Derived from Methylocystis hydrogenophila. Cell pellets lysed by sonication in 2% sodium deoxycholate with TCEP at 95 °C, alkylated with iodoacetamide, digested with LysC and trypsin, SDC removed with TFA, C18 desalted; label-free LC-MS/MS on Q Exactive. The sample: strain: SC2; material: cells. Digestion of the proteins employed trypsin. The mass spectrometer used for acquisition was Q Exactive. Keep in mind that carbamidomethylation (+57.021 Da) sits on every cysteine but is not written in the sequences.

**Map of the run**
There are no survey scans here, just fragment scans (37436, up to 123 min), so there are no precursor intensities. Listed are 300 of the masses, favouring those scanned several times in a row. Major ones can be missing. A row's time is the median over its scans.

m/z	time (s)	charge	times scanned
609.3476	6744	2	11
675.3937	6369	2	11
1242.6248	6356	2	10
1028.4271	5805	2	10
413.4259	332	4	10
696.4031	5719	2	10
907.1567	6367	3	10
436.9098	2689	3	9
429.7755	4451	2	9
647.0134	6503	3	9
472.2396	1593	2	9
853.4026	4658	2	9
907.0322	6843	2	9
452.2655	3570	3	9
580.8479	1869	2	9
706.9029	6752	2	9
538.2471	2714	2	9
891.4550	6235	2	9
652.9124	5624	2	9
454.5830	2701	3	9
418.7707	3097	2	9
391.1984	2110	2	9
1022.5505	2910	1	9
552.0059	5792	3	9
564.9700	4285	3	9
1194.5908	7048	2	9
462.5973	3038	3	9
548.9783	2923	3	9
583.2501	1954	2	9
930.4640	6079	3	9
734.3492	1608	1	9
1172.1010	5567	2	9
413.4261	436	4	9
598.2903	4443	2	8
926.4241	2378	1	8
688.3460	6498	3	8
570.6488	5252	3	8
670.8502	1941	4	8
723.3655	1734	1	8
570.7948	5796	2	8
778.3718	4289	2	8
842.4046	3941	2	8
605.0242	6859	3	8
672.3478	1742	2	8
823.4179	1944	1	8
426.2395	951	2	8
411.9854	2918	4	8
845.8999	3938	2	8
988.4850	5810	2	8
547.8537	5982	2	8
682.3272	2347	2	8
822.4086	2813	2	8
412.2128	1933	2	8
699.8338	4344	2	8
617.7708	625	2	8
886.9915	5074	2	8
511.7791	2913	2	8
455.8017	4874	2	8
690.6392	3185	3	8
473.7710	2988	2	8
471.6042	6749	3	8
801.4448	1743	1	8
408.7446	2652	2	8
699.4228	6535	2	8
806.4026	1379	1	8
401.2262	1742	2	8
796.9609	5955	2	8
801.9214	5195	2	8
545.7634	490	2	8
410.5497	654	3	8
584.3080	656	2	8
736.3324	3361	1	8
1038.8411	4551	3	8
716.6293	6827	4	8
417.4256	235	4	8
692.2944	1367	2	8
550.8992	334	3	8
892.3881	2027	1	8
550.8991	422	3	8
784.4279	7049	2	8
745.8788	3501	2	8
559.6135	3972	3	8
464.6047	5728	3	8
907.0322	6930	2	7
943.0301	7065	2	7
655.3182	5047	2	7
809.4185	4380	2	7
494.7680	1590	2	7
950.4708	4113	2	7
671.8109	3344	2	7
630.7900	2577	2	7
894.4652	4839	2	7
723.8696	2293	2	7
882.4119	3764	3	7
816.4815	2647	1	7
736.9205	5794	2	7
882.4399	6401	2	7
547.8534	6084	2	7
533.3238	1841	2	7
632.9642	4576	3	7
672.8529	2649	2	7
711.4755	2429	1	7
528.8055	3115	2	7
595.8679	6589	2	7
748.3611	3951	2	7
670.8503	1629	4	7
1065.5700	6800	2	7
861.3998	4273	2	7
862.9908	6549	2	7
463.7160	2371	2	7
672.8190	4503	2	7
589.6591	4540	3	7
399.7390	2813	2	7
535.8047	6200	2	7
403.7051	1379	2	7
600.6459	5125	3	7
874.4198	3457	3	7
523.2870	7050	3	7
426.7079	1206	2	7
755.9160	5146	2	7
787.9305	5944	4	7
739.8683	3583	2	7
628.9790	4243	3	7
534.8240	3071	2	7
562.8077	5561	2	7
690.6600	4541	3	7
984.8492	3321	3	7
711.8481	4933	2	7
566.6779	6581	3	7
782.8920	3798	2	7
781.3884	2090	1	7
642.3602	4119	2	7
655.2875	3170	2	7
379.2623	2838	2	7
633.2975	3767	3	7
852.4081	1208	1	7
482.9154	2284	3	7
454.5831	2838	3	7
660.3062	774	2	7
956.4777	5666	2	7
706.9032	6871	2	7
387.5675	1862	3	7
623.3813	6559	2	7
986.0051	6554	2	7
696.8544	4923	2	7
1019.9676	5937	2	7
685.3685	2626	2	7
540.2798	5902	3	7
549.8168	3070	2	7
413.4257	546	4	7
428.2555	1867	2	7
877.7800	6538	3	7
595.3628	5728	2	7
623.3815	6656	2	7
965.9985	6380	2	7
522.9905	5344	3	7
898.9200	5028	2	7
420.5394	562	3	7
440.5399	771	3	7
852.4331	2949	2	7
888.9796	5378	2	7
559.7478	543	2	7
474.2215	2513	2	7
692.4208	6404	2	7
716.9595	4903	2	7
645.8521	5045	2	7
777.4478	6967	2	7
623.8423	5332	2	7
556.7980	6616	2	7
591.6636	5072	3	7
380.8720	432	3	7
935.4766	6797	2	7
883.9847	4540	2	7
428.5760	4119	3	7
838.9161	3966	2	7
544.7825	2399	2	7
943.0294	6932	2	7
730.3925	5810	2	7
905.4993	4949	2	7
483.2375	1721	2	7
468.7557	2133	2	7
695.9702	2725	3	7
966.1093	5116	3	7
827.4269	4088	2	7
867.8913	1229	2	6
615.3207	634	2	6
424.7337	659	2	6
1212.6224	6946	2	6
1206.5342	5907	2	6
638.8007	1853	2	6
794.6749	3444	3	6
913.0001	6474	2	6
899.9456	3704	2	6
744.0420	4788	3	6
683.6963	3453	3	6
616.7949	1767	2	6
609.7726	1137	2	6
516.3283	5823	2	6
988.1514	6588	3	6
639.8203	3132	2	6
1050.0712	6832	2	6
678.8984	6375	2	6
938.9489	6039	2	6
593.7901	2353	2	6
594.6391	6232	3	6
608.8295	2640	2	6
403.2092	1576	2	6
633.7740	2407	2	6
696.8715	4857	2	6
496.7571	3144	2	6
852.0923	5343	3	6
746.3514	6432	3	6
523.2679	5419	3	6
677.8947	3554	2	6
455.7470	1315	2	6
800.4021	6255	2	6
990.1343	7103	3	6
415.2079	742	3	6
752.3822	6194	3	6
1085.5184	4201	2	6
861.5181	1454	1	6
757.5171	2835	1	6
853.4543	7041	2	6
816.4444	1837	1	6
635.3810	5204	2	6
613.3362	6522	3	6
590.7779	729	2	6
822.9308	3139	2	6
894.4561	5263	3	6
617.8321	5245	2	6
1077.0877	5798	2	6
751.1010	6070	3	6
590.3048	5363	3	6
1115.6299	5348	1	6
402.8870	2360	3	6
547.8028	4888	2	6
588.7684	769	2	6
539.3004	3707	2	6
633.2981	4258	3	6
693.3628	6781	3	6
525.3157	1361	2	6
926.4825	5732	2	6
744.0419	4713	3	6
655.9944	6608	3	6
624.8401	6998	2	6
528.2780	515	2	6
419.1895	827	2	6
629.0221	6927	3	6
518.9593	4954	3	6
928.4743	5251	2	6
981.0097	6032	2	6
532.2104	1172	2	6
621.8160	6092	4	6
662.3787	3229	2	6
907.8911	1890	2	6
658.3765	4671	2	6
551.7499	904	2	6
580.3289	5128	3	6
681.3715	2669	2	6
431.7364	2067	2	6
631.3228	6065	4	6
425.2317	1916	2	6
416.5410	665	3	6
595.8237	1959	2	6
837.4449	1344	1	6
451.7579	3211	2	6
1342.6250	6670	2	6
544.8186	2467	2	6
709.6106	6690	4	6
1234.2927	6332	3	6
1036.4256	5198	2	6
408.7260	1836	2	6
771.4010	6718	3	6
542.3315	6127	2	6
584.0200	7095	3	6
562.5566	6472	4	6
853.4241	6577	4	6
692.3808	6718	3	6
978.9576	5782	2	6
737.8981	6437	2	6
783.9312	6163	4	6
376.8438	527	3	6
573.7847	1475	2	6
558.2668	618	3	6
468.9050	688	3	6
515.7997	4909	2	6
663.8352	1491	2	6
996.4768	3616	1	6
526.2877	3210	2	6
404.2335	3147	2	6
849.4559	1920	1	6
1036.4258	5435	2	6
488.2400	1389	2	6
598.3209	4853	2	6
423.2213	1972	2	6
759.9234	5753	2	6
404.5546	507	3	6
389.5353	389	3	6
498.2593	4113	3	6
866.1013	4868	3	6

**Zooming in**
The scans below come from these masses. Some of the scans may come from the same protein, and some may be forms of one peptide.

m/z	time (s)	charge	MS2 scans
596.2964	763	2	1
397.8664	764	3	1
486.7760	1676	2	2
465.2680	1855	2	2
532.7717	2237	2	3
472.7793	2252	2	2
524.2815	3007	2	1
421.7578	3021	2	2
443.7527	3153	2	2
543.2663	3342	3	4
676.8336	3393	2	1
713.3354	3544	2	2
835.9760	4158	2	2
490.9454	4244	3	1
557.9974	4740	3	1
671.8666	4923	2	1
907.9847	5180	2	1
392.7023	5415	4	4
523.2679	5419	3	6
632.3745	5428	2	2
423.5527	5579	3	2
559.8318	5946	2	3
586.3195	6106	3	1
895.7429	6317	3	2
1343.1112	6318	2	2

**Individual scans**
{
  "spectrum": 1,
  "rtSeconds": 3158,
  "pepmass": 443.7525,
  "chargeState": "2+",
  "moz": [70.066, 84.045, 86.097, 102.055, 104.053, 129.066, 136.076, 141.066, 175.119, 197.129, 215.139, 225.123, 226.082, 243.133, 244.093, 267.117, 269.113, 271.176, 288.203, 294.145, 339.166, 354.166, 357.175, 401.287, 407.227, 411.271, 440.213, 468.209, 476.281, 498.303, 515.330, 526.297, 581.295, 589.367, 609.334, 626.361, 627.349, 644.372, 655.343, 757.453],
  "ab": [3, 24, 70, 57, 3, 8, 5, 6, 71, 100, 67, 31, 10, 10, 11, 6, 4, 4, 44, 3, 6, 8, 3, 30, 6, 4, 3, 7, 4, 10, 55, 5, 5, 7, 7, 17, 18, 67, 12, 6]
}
Assigned peaks: {"175.119": "y1", "288.203": "y2", "401.287": "y3", "515.330": "y4", "644.372": "y5", "757.453": "y6", "243.133": "b2", "271.176": "y2-NH3", "498.303": "y4-NH3", "626.361": "y5-H2O", "627.349": "y5-NH3", "225.123": "b2-H2O", "354.166": "b3-H2O", "468.209": "b4-H2O", "581.295": "b5-H2O", "102.055": "a1", "215.139": "a2", "226.082": "int. EN-H2O", "244.093": "int. EN", "339.166": "int. LEN-H2O", "357.175": "int. LEN", "84.045": "immonium E-H2O", "86.097": "immonium L/I"}
Call: ELENLIR
Probability correct: 99%
From: DNA-binding transcriptional regulator NtrC (ntrC, A0A3G8M5N9, Methylocystis rosea)

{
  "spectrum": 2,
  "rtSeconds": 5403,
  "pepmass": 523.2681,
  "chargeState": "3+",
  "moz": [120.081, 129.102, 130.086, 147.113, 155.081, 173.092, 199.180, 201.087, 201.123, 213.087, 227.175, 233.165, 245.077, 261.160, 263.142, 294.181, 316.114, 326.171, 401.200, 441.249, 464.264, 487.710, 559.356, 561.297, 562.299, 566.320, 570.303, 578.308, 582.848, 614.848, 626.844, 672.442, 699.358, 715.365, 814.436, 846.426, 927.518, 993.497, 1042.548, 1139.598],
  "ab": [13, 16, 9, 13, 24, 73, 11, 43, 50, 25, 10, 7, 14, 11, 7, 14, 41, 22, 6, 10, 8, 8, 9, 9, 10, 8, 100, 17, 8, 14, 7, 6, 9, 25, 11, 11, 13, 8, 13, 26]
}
Assigned peaks: {"147.113": "y1", "294.181": "y2", "441.249": "y3", "578.308": "y4", "715.365": "y5", "814.436": "y6", "927.518": "y7", "464.264": "y7^2+", "1042.548": "y8", "1139.598": "y9", "570.303": "y9^2+", "626.844": "y10^2+", "201.087": "b2", "316.114": "b3", "129.102": "y1-H2O", "130.086": "y1-NH3", "561.297": "y9-H2O^2+", "173.092": "a2", "213.087": "int. PD", "245.077": "int. ED", "326.171": "int. DIP", "562.299": "int. PDLVH", "699.358": "int. PDLVHH", "120.081": "immonium F"}
Call: AEDIPDLVHHFFK
Probability correct: 99%
From: DNA-binding transcriptional regulator NtrC (ntrC, A0A3G8M5N9, Methylocystis rosea)

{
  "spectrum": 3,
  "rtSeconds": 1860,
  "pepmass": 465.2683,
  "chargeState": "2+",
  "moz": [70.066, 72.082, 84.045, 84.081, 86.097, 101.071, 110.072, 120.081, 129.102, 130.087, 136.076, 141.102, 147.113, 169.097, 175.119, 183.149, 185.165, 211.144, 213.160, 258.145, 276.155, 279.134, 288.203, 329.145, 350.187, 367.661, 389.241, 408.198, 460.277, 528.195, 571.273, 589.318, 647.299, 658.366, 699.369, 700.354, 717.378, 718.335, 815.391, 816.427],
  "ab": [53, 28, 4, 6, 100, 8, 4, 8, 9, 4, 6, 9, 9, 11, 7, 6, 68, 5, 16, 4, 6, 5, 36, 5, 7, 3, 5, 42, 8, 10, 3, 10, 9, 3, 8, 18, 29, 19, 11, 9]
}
Assigned peaks: {"147.113": "y1", "276.155": "y2", "389.241": "y3", "460.277": "y4", "589.318": "y5", "717.378": "y6", "213.160": "b2", "129.102": "y1-H2O", "130.087": "y1-NH3", "258.145": "y2-H2O", "699.369": "y6-H2O", "700.354": "y6-NH3", "350.187": "y6-H2O^2+", "185.165": "a2", "329.145": "int. QEA", "72.082": "immonium V", "84.045": "immonium E-H2O", "84.081": "immonium K-NH3", "86.097": "immonium L/I", "101.071": "immonium Q"}
Call: LVQEALEK
Probability correct: 99%
From: Ribosomal RNA small subunit methyltransferase I (rsmI, A0A3G8M2M5, Methylocystis rosea)

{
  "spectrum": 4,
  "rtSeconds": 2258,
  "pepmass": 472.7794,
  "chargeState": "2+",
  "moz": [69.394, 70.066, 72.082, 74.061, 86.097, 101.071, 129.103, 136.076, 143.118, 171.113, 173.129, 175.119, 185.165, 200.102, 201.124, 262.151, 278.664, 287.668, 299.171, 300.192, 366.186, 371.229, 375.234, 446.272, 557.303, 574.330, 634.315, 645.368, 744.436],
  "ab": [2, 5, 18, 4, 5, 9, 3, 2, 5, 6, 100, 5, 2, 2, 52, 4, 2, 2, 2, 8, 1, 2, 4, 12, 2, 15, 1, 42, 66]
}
Assigned peaks: {"175.119": "y1", "262.151": "y2", "375.234": "y3", "446.272": "y4", "574.330": "y5", "287.668": "y5^2+", "645.368": "y6", "744.436": "y7", "201.124": "b2", "300.192": "b3", "371.229": "b4", "557.303": "y5-NH3", "278.664": "y5-H2O^2+", "74.061": "a1", "173.129": "a2", "143.118": "int. VA-CO", "171.113": "int. VA", "200.102": "int. AQ", "299.171": "int. VAQ", "72.082": "immonium V", "86.097": "immonium L/I", "101.071": "immonium Q"}
Call: TVVAQALSR
Probability correct: 99%
From: DNA-binding transcriptional regulator NtrC (ntrC, A0A3G8M5N9, Methylocystis rosea)

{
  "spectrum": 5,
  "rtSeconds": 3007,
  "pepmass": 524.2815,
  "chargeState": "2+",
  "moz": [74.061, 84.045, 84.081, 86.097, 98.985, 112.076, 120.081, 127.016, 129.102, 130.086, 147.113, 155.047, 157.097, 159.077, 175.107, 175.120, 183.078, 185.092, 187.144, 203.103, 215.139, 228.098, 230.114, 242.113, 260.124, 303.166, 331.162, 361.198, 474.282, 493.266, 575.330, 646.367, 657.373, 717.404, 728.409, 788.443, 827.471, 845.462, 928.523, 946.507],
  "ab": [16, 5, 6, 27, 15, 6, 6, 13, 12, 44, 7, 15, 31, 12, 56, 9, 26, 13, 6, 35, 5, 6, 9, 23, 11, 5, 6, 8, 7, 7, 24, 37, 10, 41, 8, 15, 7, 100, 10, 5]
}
Assigned peaks: {"175.120": "y1", "361.198": "y2", "474.282": "y3", "575.330": "y4", "646.367": "y5", "717.404": "y6", "788.443": "y7", "845.462": "y8", "946.507": "y9", "203.103": "b2", "260.124": "b3", "331.162": "b4", "185.092": "b2-H2O", "242.113": "b3-H2O", "74.061": "a1", "175.107": "a2", "303.166": "a4", "159.077": "int. TG", "187.144": "int. TL-CO", "215.139": "int. TL", "230.114": "int. TGA", "86.097": "immonium L/I"}
Call: TTGAAATLWR
Probability correct: 99%
From: DNA-binding transcriptional regulator NtrC (ntrC, A0A3G8M5N9, Methylocystis rosea)

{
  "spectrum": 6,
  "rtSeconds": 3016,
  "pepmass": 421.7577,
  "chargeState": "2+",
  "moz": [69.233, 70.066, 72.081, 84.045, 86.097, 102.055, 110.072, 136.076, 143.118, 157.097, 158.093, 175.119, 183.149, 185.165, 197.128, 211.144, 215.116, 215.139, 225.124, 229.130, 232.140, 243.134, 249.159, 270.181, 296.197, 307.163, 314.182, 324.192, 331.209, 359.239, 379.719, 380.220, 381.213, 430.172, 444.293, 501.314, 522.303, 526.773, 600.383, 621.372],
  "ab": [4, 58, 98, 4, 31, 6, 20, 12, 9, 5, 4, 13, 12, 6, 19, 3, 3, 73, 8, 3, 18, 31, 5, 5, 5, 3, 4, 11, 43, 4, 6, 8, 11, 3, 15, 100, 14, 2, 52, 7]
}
Assigned peaks: {"175.119": "y1", "232.140": "y2", "331.209": "y3", "444.293": "y4", "501.314": "y5", "600.383": "y6", "243.134": "b2", "158.093": "y1-NH3", "215.116": "y2-NH3", "314.182": "y3-NH3", "225.124": "b2-H2O", "324.192": "b3-H2O", "381.213": "b4-H2O", "102.055": "a1", "215.139": "a2", "157.097": "int. VG", "270.181": "int. LVG", "72.081": "immonium V", "84.045": "immonium E-H2O", "86.097": "immonium L/I"}
Call: ELVGIVGR
Probability correct: 99%
From: DNA-binding transcriptional regulator NtrC (ntrC, A0A3G8M5N9, Methylocystis rosea)

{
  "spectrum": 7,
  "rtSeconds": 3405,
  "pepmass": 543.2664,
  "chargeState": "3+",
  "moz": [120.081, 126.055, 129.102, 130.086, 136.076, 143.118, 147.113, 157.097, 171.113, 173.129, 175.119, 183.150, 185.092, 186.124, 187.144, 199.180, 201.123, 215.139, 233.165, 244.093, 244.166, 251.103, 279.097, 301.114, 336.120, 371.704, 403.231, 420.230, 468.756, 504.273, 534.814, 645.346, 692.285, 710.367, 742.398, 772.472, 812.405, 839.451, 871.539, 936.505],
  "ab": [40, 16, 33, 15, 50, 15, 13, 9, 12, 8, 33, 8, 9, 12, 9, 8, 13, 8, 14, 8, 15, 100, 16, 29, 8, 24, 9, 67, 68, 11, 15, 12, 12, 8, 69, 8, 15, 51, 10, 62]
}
Assigned peaks: {"175.119": "y1", "645.346": "y5", "742.398": "y6", "371.704": "y6^2+", "839.451": "y7", "420.230": "y7^2+", "936.505": "y8", "468.756": "y8^2+", "279.097": "b2", "336.120": "b3", "692.285": "b6", "251.103": "a2", "143.118": "int. GL-CO", "171.113": "int. GL", "244.093": "int. DQ", "301.114": "int. GDQ", "136.076": "immonium Y"}
Call: DYGDQLPPPGLYHR
Probability correct: 99%
From: DNA-binding transcriptional regulator NtrC (ntrC, A0A3G8M5N9, Methylocystis rosea)

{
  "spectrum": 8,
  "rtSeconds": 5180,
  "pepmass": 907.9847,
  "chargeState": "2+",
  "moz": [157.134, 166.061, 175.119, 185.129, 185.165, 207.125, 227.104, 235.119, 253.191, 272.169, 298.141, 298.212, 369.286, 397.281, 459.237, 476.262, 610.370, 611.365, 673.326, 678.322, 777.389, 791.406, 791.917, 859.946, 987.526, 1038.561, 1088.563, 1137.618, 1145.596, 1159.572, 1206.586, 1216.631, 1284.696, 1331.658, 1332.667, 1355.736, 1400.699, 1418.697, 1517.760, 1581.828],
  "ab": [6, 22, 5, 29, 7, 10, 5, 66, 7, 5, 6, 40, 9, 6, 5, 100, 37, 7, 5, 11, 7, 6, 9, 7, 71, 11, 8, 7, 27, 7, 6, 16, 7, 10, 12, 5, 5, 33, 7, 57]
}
Assigned peaks: {"175.119": "y1", "476.262": "y4", "678.322": "y6", "777.389": "y7", "987.526": "y9", "1145.596": "y11", "1216.631": "y12", "1331.658": "y13", "1418.697": "y14", "1517.760": "y15", "185.129": "b2", "298.212": "b3", "397.281": "b4", "459.237": "y4-NH3", "157.134": "a2", "369.286": "a4", "1332.667": "y13 M+1"}
Call: LALVSDAGTPLVSDPGFR
Probability correct: 99%
From: Ribosomal RNA small subunit methyltransferase I (rsmI, A0A3G8M2M5, Methylocystis rosea)

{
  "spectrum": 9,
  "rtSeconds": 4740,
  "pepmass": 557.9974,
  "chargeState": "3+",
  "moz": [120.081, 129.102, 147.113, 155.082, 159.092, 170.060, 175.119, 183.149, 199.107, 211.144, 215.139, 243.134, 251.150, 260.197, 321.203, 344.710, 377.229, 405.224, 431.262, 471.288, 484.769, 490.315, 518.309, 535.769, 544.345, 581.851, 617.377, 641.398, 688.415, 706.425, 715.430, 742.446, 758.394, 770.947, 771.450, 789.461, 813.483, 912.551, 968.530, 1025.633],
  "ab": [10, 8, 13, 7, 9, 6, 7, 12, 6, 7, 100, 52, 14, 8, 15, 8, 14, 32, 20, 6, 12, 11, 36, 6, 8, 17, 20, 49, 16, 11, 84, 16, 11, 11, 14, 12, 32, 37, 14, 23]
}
Assigned peaks: {"147.113": "y1", "260.197": "y2", "431.262": "y4", "544.345": "y5", "641.398": "y6", "321.203": "y6^2+", "742.446": "y7", "813.483": "y8", "912.551": "y9", "1025.633": "y10", "581.851": "y11^2+", "715.430": "y14^2+", "243.134": "b2", "129.102": "y1-H2O", "706.425": "y14-H2O^2+", "770.947": "y15-H2O^2+", "215.139": "a2", "155.082": "int. PG", "183.149": "int. PI-CO", "199.107": "int. TP", "211.144": "int. PI", "251.150": "int. LH", "405.224": "int. PGLH", "518.309": "int. PGLHL", "617.377": "int. PGLHLV", "771.450": "y15-H2O^2+ M+1"}
Call: IEPGLHLVATPIGNLK
Probability correct: 99%
From: Ribosomal RNA small subunit methyltransferase I (rsmI, A0A3G8M2M5, Methylocystis rosea)

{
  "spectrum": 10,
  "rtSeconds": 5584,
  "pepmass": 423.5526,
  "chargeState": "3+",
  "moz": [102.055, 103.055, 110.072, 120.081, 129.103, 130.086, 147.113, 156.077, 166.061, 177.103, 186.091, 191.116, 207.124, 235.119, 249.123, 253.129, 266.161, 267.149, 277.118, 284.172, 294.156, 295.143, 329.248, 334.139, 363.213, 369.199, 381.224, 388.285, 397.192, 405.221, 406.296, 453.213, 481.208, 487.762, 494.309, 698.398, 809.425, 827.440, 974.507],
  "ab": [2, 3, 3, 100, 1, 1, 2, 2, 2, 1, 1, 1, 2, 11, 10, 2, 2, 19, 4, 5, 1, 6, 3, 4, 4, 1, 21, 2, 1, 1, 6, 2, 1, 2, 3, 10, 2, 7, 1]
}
Assigned peaks: {"147.113": "y1", "284.172": "y2", "381.224": "y3", "191.116": "y3^2+", "494.309": "y4", "698.398": "y6", "827.440": "y7", "974.507": "y8", "487.762": "y8^2+", "295.143": "b2", "129.103": "y1-H2O", "130.086": "y1-NH3", "266.161": "y2-H2O", "363.213": "y3-H2O", "809.425": "y7-H2O", "405.221": "y7-H2O^2+", "267.149": "a2", "207.124": "int. PH-CO", "235.119": "int. PH", "249.123": "int. FE-CO", "277.118": "int. FE", "334.139": "int. FEG", "481.208": "int. FFEG", "102.055": "immonium E", "110.072": "immonium H", "120.081": "immonium F"}
Call: FFFEGFLPHK
Probability correct: 99%
From: Ribosomal RNA small subunit methyltransferase I (rsmI, A0A3G8M2M5, Methylocystis rosea)

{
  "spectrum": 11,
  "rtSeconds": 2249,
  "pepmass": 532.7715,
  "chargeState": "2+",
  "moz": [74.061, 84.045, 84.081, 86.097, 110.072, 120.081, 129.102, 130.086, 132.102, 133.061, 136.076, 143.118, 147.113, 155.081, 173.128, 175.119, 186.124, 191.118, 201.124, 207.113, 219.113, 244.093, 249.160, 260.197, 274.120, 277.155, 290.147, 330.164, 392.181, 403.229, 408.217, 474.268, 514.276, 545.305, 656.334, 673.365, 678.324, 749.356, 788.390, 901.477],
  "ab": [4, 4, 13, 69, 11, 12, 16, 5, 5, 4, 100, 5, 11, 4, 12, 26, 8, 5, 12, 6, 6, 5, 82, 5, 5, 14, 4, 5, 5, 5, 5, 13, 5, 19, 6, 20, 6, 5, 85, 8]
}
Assigned peaks: {"175.119": "y1", "290.147": "y2", "403.229": "y3", "474.268": "y4", "545.305": "y5", "673.365": "y6", "788.390": "y7", "901.477": "y8", "277.155": "b2", "392.181": "b3", "656.334": "y6-NH3", "249.160": "a2", "244.093": "int. DQ", "84.045": "immonium Q-NH3", "86.097": "immonium L/I", "136.076": "immonium Y"}
Call: YIDQAALDR
Probability correct: 99%
From: DNA-binding transcriptional regulator NtrC (ntrC, A0A3G8M5N9, Methylocystis rosea)

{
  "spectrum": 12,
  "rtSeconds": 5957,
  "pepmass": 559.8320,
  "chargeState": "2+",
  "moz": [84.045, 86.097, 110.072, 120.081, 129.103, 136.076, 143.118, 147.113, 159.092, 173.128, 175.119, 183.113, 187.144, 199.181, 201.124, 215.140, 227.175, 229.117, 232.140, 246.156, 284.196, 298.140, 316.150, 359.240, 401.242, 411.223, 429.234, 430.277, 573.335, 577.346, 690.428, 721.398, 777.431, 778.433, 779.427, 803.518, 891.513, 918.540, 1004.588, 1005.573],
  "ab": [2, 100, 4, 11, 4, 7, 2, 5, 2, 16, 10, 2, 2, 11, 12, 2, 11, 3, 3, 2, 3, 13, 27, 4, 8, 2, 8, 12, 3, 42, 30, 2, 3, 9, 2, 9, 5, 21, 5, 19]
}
Assigned peaks: {"175.119": "y1", "246.156": "y2", "359.240": "y3", "430.277": "y4", "577.346": "y5", "690.428": "y6", "803.518": "y7", "918.540": "y8", "1005.573": "y9", "201.124": "b2", "316.150": "b3", "429.234": "b4", "183.113": "b2-H2O", "298.140": "b3-H2O", "411.223": "b4-H2O", "173.128": "a2", "401.242": "a4", "199.181": "int. LL-CO", "227.175": "int. LL", "229.117": "int. DL", "86.097": "immonium L/I", "120.081": "immonium F"}
Call: LSDLLFALAR
Probability correct: 99%
From: Corrinoid adenosyltransferase (F7D13_09615, A0ABX6EMK1, Methylocystis rosea)

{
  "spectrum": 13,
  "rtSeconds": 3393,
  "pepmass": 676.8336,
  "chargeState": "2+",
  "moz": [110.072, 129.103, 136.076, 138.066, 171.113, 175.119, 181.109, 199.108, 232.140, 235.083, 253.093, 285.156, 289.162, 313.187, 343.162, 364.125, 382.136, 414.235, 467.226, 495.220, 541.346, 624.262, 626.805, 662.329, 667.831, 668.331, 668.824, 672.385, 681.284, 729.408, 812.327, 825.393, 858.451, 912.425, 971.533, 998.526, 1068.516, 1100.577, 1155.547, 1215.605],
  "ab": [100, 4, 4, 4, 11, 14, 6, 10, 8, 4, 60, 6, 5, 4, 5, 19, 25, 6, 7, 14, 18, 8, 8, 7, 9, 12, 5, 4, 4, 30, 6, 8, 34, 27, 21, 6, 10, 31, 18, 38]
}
Assigned peaks: {"175.119": "y1", "232.140": "y2", "541.346": "y5", "672.385": "y6", "729.408": "y7", "858.451": "y8", "971.533": "y9", "1100.577": "y10", "1215.605": "y11", "253.093": "b2", "382.136": "b3", "495.220": "b4", "624.262": "b5", "681.284": "b6", "812.327": "b7", "235.083": "b2-H2O", "364.125": "b3-H2O", "467.226": "a4", "667.831": "parent-H2O^2+", "110.072": "immonium H", "668.331": "parent-H2O^2+ M+1"}
Call: HDEIEGMPLVGR
Probability correct: 99%
From: DNA-binding transcriptional regulator NtrC (ntrC, A0A3G8M5N9, Methylocystis rosea)
Probably co-isolated: TPSGVSYMLENR [z=2] - b2 199.108, y2 289.162, b4 343.162, y5 662.329, y6 825.393, y7 912.425, y9 1068.516, y10 1155.547

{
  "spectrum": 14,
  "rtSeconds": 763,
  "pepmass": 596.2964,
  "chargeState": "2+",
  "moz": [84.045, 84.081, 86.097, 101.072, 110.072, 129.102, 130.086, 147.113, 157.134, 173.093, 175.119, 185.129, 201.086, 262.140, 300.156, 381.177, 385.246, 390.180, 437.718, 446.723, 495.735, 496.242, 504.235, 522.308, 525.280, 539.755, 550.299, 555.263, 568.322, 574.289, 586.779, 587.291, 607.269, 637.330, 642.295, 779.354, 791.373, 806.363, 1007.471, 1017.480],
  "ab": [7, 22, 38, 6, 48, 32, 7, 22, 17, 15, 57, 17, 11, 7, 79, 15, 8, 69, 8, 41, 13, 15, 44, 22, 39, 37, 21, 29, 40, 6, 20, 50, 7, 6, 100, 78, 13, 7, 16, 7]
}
Assigned peaks: {"175.119": "y1", "555.263": "y5", "642.295": "y6", "779.354": "y7", "390.180": "y7^2+", "446.723": "y8^2+", "1007.471": "y9", "504.235": "y9^2+", "539.755": "y10^2+", "185.129": "b2", "300.156": "b3", "550.299": "b5", "637.330": "b6", "1017.480": "b10", "381.177": "y7-H2O^2+", "437.718": "y8-H2O^2+", "157.134": "a2", "587.291": "parent-H2O^2+", "86.097": "immonium L/I", "110.072": "immonium H"}
Call: LADLHSGHADR
Probability correct: 99%
From: Corrinoid adenosyltransferase (F7D13_09615, A0ABX6EMK1, Methylocystis rosea)

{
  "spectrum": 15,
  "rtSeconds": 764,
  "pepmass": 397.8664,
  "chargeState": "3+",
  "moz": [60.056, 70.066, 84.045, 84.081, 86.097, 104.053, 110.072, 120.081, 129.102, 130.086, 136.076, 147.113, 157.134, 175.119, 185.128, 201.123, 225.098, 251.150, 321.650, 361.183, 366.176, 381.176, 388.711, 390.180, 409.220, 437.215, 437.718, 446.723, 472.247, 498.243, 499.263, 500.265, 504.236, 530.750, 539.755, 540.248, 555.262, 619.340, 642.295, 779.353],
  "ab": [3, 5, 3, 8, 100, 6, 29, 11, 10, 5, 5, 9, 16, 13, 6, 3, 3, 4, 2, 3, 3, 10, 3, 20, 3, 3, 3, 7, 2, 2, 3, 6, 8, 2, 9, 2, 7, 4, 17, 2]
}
The same neutral mass as scan 14, in a different charge state and at about the same time. Recurring here: that scan's y1, y5, y6, y7, y7^2+, y8^2+, y9^2+ and y10^2+.
Assigned peaks: {"175.119": "y1", "361.183": "y3", "498.243": "y4", "555.262": "y5", "642.295": "y6", "321.650": "y6^2+", "779.353": "y7", "390.180": "y7^2+", "446.723": "y8^2+", "504.236": "y9^2+", "539.755": "y10^2+", "185.128": "b2", "381.176": "y7-H2O^2+", "437.718": "y8-H2O^2+", "530.750": "y10-H2O^2+", "157.134": "a2", "225.098": "int. HS", "251.150": "int. LH", "366.176": "int. DLH", "437.215": "int. ADLH", "86.097": "immonium L/I", "110.072": "immonium H"}
Call: LADLHSGHADR
Probability correct: 99%
From: Corrinoid adenosyltransferase (F7D13_09615, A0ABX6EMK1, Methylocystis rosea)

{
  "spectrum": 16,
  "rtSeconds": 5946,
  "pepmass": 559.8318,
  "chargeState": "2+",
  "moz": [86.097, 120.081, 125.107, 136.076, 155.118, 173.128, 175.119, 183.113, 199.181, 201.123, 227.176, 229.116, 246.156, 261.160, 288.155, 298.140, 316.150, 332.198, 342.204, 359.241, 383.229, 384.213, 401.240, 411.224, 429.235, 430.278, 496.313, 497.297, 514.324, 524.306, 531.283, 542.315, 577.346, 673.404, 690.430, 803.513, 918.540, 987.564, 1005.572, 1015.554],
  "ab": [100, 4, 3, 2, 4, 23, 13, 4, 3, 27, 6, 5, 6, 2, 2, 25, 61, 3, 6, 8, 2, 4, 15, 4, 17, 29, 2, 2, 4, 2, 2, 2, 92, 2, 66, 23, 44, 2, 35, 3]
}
The same precursor as scan 12 and at about the same time. The peaks in common include scan 12's y2, y3, y4, y5, y6, y7, y8 and y9.
Assigned peaks: {"175.119": "y1", "246.156": "y2", "359.241": "y3", "430.278": "y4", "577.346": "y5", "690.430": "y6", "803.513": "y7", "918.540": "y8", "1005.572": "y9", "201.123": "b2", "316.150": "b3", "429.235": "b4", "542.315": "b5", "673.404": "y6-NH3", "987.564": "y9-H2O", "183.113": "b2-H2O", "298.140": "b3-H2O", "411.224": "b4-H2O", "524.306": "b5-H2O", "173.128": "a2", "288.155": "a3", "401.240": "a4", "514.324": "a5", "199.181": "int. LL-CO", "227.176": "int. LL", "261.160": "int. LF", "332.198": "int. LFA", "342.204": "int. DLL", "86.097": "immonium L/I", "120.081": "immonium F"}
Call: LSDLLFALAR
Probability correct: 99%
From: Corrinoid adenosyltransferase (F7D13_09615, A0ABX6EMK1, Methylocystis rosea)

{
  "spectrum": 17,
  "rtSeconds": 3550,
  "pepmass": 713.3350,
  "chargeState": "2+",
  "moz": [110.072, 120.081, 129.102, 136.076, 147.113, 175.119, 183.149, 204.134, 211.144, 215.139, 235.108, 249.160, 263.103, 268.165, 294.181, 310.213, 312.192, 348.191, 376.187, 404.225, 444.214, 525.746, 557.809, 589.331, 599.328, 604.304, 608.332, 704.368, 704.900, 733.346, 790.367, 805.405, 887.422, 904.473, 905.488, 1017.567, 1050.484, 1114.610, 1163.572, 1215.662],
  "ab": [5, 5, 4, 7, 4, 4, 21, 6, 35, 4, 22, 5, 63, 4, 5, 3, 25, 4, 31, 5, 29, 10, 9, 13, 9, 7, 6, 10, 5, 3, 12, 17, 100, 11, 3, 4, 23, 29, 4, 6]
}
Assigned peaks: {"175.119": "y1", "404.225": "y4", "604.304": "y6", "733.346": "y7", "790.367": "y8", "887.422": "y9", "444.214": "y9^2+", "1050.484": "y10", "525.746": "y10^2+", "1163.572": "y11", "263.103": "b2", "376.187": "b3", "235.108": "a2", "348.191": "a3", "120.081": "immonium F", "136.076": "immonium Y"}
Call: DFIYPGEAEASAR
Probability correct: 99%
From: Corrinoid adenosyltransferase (F7D13_09615, A0ABX6EMK1, Methylocystis rosea)

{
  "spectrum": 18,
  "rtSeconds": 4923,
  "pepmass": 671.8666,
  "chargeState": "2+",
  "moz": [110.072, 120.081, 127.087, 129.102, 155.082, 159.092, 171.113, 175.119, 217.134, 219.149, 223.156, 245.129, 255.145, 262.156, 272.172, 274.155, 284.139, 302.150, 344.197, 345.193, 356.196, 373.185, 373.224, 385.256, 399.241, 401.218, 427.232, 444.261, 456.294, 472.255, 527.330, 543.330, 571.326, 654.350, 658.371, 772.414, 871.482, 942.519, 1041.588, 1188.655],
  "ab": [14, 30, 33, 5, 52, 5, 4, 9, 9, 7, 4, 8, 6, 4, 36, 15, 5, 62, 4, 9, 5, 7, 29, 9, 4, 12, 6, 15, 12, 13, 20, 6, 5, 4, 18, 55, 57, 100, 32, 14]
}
Assigned peaks: {"175.119": "y1", "272.172": "y2", "385.256": "y3", "456.294": "y4", "527.330": "y5", "658.371": "y6", "772.414": "y7", "871.482": "y8", "942.519": "y9", "1041.588": "y10", "1188.655": "y11", "155.082": "b2", "302.150": "b3", "401.218": "b4", "472.255": "b5", "571.326": "b6", "255.145": "y2-NH3", "284.139": "b3-H2O", "127.087": "a2", "274.155": "a3", "373.224": "a4", "444.261": "a5", "543.330": "a6", "171.113": "int. VA", "217.134": "int. PF-CO", "245.129": "int. PF", "344.197": "int. PFV", "120.081": "immonium F"}
Call: GPFVAVNMAAIPR
Probability correct: 99%
From: DNA-binding transcriptional regulator NtrC (ntrC, A0A3G8M5N9, Methylocystis rosea)

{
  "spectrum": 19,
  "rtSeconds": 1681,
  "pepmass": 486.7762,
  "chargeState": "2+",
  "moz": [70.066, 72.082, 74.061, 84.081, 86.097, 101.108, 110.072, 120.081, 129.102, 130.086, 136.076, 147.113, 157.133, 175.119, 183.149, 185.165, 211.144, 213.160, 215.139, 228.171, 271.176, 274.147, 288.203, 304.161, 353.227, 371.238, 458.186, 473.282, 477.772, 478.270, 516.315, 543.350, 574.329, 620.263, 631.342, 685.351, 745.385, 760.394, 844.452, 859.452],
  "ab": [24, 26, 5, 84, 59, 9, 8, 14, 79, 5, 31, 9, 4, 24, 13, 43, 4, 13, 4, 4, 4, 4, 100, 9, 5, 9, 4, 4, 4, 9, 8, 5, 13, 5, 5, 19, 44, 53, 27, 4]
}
Assigned peaks: {"175.119": "y1", "288.203": "y2", "516.315": "y4", "631.342": "y5", "745.385": "y6", "844.452": "y7", "228.171": "b2", "685.351": "b6", "271.176": "y2-NH3", "211.144": "b2-NH3", "101.108": "a1", "477.772": "parent-H2O^2+", "478.270": "parent-NH3^2+", "458.186": "int. NDLD", "72.082": "immonium V", "84.081": "immonium K-NH3", "86.097": "immonium L/I"}
Call: KVNDLDIR
Probability correct: 99%
From: DNA-binding transcriptional regulator NtrC (ntrC, A0A3G8M5N9, Methylocystis rosea)

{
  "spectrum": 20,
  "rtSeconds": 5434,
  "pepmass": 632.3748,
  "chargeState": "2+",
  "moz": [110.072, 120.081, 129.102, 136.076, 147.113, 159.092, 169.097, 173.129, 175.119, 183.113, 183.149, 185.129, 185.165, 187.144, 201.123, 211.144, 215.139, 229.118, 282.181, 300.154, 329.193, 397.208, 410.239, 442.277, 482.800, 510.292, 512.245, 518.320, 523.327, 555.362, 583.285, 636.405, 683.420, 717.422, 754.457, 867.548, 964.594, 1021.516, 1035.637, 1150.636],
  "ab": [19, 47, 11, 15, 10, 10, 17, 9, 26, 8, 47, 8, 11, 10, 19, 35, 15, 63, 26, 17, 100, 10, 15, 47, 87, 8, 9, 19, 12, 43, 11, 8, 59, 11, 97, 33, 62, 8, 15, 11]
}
Assigned peaks: no assignments
Call: not identified

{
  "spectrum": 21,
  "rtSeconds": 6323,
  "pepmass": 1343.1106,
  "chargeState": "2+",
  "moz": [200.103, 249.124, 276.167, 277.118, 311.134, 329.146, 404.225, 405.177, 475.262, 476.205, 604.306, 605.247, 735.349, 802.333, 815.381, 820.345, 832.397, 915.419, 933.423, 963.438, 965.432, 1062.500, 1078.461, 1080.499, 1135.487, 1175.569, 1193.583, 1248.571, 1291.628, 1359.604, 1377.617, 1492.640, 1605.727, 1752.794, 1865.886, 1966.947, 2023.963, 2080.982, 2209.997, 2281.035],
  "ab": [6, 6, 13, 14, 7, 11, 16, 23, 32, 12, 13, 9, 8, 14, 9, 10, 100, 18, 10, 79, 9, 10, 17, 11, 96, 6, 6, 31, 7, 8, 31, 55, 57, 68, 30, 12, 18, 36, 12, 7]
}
Assigned peaks: {"276.167": "y2", "404.225": "y3", "475.262": "y4", "604.306": "y5", "735.349": "y6", "832.397": "y7", "963.438": "y8", "1078.461": "y9", "1135.487": "y10", "1248.571": "y11", "1377.617": "y12", "1492.640": "y13", "1605.727": "y14", "1752.794": "y15", "1865.886": "y16", "1966.947": "y17", "2023.963": "y18", "2080.982": "y19", "2209.997": "y20", "2281.035": "y21", "277.118": "b2", "405.177": "b3", "820.345": "b8", "933.423": "b9", "1080.499": "b10", "1193.583": "b11", "815.381": "y7-NH3", "1359.604": "y12-H2O", "802.333": "b8-H2O", "915.419": "b9-H2O", "1062.500": "b10-H2O", "1175.569": "b11-H2O", "249.124": "a2", "200.103": "int. QA", "311.134": "int. EQA-H2O", "329.146": "int. EQA"}
Call: FEQAEGGTLFLDEIGDMPMEAQTR
Probability correct: 99%
From: DNA-binding transcriptional regulator NtrC (ntrC, A0A3G8M5N9, Methylocystis rosea)

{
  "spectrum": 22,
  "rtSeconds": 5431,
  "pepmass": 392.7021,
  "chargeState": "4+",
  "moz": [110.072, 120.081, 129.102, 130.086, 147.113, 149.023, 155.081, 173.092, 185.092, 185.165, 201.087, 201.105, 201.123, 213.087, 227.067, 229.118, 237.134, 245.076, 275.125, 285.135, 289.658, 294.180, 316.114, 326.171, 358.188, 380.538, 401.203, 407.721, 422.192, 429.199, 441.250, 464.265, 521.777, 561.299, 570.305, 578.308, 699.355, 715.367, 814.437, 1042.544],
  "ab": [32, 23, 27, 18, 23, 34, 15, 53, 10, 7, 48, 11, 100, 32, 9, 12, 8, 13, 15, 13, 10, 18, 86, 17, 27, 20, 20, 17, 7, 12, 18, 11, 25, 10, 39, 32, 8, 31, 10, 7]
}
The same neutral mass as scan 2, at another charge and at about the same time. Shared peaks include scan 2's y2, y3, y4, y5, y6, y7^2+, y8 and y9^2+.
Assigned peaks: {"147.113": "y1", "294.180": "y2", "441.250": "y3", "578.308": "y4", "289.658": "y4^2+", "715.367": "y5", "358.188": "y5^2+", "814.437": "y6", "407.721": "y6^2+", "464.265": "y7^2+", "1042.544": "y8", "521.777": "y8^2+", "570.305": "y9^2+", "380.538": "y9^3+", "201.087": "b2", "316.114": "b3", "429.199": "b4", "129.102": "y1-H2O", "130.086": "y1-NH3", "561.299": "y9-H2O^2+", "173.092": "a2", "401.203": "a4", "185.092": "int. PD-CO", "201.123": "int. DI-CO", "213.087": "int. PD", "227.067": "int. ED-H2O", "229.118": "int. DI", "237.134": "int. VH", "245.076": "int. ED", "275.125": "int. HH", "285.135": "int. HF", "326.171": "int. DIP", "422.192": "int. HHF", "699.355": "int. PDLVHH", "110.072": "immonium H", "120.081": "immonium F"}
Call: AEDIPDLVHHFFK
Probability correct: 99%
From: DNA-binding transcriptional regulator NtrC (ntrC, A0A3G8M5N9, Methylocystis rosea)

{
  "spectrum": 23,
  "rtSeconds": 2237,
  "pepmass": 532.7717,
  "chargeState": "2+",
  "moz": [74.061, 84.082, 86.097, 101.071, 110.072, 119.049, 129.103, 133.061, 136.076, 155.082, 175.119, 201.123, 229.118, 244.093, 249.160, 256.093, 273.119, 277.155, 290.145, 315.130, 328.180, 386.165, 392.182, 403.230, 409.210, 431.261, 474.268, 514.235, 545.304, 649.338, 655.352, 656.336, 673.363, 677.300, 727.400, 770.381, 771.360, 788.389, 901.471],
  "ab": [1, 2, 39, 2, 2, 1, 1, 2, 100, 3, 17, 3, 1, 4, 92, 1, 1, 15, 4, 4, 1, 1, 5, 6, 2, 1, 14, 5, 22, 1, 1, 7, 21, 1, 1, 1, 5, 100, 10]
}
The same precursor as scan 11 and at about the same time. Recurring here: scan 11's y1, y2, y3, y4, y5, y6, y7 and y8.
Assigned peaks: {"175.119": "y1", "290.145": "y2", "403.230": "y3", "474.268": "y4", "545.304": "y5", "673.363": "y6", "788.389": "y7", "901.471": "y8", "277.155": "b2", "392.182": "b3", "273.119": "y2-NH3", "655.352": "y6-H2O", "656.336": "y6-NH3", "328.180": "y6-H2O^2+", "770.381": "y7-H2O", "771.360": "y7-NH3", "249.160": "a2", "201.123": "int. ID-CO", "229.118": "int. ID", "244.093": "int. DQ", "315.130": "int. DQA", "386.165": "int. DQAA", "86.097": "immonium L/I", "101.071": "immonium Q", "136.076": "immonium Y"}
Call: YIDQAALDR
Probability correct: 99%
From: DNA-binding transcriptional regulator NtrC (ntrC, A0A3G8M5N9, Methylocystis rosea)

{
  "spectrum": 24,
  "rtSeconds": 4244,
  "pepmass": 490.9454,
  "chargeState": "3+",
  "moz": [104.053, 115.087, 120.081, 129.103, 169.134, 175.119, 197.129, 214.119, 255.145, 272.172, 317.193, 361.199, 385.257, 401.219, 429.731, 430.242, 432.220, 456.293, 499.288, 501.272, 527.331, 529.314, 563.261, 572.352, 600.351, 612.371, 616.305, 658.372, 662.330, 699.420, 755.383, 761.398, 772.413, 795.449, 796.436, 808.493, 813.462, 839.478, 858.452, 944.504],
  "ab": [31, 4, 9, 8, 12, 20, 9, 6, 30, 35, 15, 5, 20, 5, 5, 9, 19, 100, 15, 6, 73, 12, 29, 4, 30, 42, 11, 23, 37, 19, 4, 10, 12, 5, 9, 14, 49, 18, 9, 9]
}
Against scan 18, this peptide measures about 128.10 Da heavier. Recurring here: that scan's y1, y2, y3, y4, y5, y6 and y7. Moved by the same mass: scan 18's b3 to 430.242 (b4 here), b4 to 529.314 (b5 here), b5 to 600.351 (b6 here), b6 to 699.420 (b7 here).
Assigned peaks: {"175.119": "y1", "272.172": "y2", "385.257": "y3", "456.293": "y4", "527.331": "y5", "658.372": "y6", "772.413": "y7", "430.242": "b4", "529.314": "b5", "600.351": "b6", "699.420": "b7", "813.462": "b8", "944.504": "b9", "255.145": "y2-NH3", "755.383": "y7-NH3", "795.449": "b8-H2O", "796.436": "b8-NH3", "572.352": "a6", "214.119": "int. VN", "401.219": "int. GPFV", "104.053": "immonium M", "120.081": "immonium F"}
Call: KGPFVAVNMAAIPR
Probability correct: 99%
From: DNA-binding transcriptional regulator NtrC (ntrC, A0A3G8M5N9, Methylocystis rosea)

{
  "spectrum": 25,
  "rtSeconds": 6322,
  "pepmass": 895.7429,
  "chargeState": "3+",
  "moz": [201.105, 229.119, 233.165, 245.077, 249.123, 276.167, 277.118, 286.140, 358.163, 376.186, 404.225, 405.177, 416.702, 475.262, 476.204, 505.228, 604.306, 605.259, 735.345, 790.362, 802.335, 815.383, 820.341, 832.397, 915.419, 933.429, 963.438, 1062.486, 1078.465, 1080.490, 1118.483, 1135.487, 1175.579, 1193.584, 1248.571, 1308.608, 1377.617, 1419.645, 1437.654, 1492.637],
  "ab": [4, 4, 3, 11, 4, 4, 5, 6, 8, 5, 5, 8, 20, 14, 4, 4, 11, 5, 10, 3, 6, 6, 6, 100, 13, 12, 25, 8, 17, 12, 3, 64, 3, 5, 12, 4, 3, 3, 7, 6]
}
Same neutral mass as scan 21, at another charge and at about the same time. The peaks in common include scan 21's y6, y7, y8, y9, y10, y11, y12 and y13.
Assigned peaks: {"276.167": "y2", "404.225": "y3", "475.262": "y4", "604.306": "y5", "735.345": "y6", "832.397": "y7", "416.702": "y7^2+", "963.438": "y8", "1078.465": "y9", "1135.487": "y10", "1248.571": "y11", "1377.617": "y12", "1492.637": "y13", "277.118": "b2", "405.177": "b3", "605.259": "b5", "820.341": "b8", "933.429": "b9", "1080.490": "b10", "1193.584": "b11", "1308.608": "b12", "1437.654": "b13", "802.335": "b8-H2O", "915.419": "b9-H2O", "1062.486": "b10-H2O", "1175.579": "b11-H2O", "1419.645": "b13-H2O", "249.123": "a2", "229.119": "int. LD", "245.077": "int. DE", "286.140": "int. IGD", "358.163": "int. LDE", "376.186": "int. FLD", "505.228": "int. FLDE"}
Call: FEQAEGGTLFLDEIGDMPMEAQTR
Probability correct: 99%
From: DNA-binding transcriptional regulator NtrC (ntrC, A0A3G8M5N9, Methylocystis rosea)

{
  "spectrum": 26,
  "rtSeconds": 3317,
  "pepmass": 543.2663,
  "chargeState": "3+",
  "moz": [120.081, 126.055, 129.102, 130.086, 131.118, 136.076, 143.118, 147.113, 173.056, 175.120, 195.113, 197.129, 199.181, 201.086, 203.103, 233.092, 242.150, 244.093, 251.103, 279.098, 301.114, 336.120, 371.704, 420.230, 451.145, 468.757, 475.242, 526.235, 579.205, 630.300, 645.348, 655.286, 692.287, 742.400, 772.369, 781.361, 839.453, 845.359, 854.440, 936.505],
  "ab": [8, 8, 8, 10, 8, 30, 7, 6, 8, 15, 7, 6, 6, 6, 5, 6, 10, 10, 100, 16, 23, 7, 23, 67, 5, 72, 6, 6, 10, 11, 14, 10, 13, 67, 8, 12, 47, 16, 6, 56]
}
The same precursor as scan 7. Recurring here: that scan's y1, y5, y6, y6^2+, y7, y7^2+, y8 and y8^2+.
Assigned peaks: {"175.120": "y1", "475.242": "y3", "645.348": "y5", "742.400": "y6", "371.704": "y6^2+", "839.453": "y7", "420.230": "y7^2+", "936.505": "y8", "468.757": "y8^2+", "279.098": "b2", "336.120": "b3", "451.145": "b4", "579.205": "b5", "692.287": "b6", "251.103": "a2", "173.056": "int. GD", "195.113": "int. PP", "242.150": "int. QL", "244.093": "int. DQ", "301.114": "int. GDQ", "136.076": "immonium Y"}
Call: DYGDQLPPPGLYHR
Probability correct: 99%
From: DNA-binding transcriptional regulator NtrC (ntrC, A0A3G8M5N9, Methylocystis rosea)

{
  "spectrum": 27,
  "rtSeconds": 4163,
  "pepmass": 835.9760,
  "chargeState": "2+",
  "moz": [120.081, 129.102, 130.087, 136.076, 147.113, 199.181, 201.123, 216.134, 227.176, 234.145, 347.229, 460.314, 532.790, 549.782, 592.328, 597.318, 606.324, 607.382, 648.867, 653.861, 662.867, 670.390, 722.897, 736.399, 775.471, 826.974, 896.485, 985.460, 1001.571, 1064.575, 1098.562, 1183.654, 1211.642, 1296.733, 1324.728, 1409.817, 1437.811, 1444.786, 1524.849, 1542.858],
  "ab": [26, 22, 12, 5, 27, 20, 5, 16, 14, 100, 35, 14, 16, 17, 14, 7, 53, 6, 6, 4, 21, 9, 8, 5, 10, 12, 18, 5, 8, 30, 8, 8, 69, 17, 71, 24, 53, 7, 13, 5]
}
Assigned peaks: no assignments
Call: no confident match

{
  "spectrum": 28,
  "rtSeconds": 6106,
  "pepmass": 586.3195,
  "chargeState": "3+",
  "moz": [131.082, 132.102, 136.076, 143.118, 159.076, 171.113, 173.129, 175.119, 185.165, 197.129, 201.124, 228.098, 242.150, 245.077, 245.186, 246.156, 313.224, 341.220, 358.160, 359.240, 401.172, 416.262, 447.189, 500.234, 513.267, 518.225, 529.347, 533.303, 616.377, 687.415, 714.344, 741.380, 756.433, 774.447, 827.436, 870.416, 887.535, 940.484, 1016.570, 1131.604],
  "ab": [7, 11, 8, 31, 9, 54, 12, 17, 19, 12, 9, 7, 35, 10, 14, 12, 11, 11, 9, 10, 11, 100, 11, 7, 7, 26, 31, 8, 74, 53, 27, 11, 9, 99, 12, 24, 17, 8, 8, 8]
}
Assigned peaks: {"175.119": "y1", "246.156": "y2", "359.240": "y3", "416.262": "y4", "529.347": "y5", "616.377": "y6", "687.415": "y7", "774.447": "y8", "887.535": "y9", "1016.570": "y10", "1131.604": "y11", "171.113": "b2", "242.150": "b3", "341.220": "b4", "513.267": "b6", "741.380": "b8", "870.416": "b9", "756.433": "y8-H2O", "143.118": "a2", "313.224": "a4", "131.082": "int. SA-CO", "159.076": "int. SA", "173.129": "int. LS-CO", "201.124": "int. LS", "245.077": "int. DE", "358.160": "int. LDE"}
Call: VAAVGDLDELSASLGLAR
Probability correct: 95%
From: Corrinoid adenosyltransferase (F7D13_09615, A0ABX6EMK1, Methylocystis rosea)

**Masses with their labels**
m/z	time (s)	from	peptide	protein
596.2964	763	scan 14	LADLHSGHADR	Corrinoid adenosyltransferase (A0ABX6EMK1)
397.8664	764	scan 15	LADLHSGHADR	Corrinoid adenosyltransferase (A0ABX6EMK1)
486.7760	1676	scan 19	KVNDLDIR	ntrC
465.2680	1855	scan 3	LVQEALEK	rsmI
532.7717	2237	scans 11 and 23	YIDQAALDR	ntrC
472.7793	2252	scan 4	TVVAQALSR	ntrC
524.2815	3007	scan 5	TTGAAATLWR	ntrC
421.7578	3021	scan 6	ELVGIVGR	ntrC
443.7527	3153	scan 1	ELENLIR	ntrC
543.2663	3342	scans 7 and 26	DYGDQLPPPGLYHR	ntrC
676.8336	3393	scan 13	HDEIEGMPLVGR	ntrC
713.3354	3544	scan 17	DFIYPGEAEASAR	Corrinoid adenosyltransferase (A0ABX6EMK1)
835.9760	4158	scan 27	unknown	-
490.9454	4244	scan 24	KGPFVAVNMAAIPR	ntrC
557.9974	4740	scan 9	IEPGLHLVATPIGNLK	rsmI
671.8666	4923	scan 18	GPFVAVNMAAIPR	ntrC
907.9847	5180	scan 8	LALVSDAGTPLVSDPGFR	rsmI
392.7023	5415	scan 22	AEDIPDLVHHFFK	ntrC
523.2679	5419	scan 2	AEDIPDLVHHFFK	ntrC
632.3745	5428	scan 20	unknown	-
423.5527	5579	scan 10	FFFEGFLPHK	rsmI
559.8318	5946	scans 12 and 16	LSDLLFALAR	Corrinoid adenosyltransferase (A0ABX6EMK1)
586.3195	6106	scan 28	VAAVGDLDELSASLGLAR	Corrinoid adenosyltransferase (A0ABX6EMK1)
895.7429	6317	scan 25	FEQAEGGTLFLDEIGDMPMEAQTR	ntrC
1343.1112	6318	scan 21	FEQAEGGTLFLDEIGDMPMEAQTR	ntrC

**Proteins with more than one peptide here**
- Scans 1, 2, 4, 5, 6, 7, 11, 13, 18, 19, 21, 22, 23, 24, 25 and 26: 12 peptides of DNA-binding transcriptional regulator NtrC (ntrC, A0A3G8M5N9, Methylocystis rosea). These scans cover residues 17-25, 32-41, 110-117, 131-142, 188-201, 227-250, 314-326, 337-345, 357-363, 426-439 and 477-484 of its 490 residues.
- Scans 3, 8, 9 and 10: 4 peptides of Ribosomal RNA small subunit methyltransferase I (rsmI, A0A3G8M2M5, Methylocystis rosea). These scans cover residues 25-40, 102-127 and 154-163 of its 304 residues.
- Scans 12, 14, 15, 16, 17 and 28: 4 peptides of Corrinoid adenosyltransferase (F7D13_09615, A0ABX6EMK1, Methylocystis rosea). These scans cover residues 28-45, 104-116 and 150-170 of its 174 residues.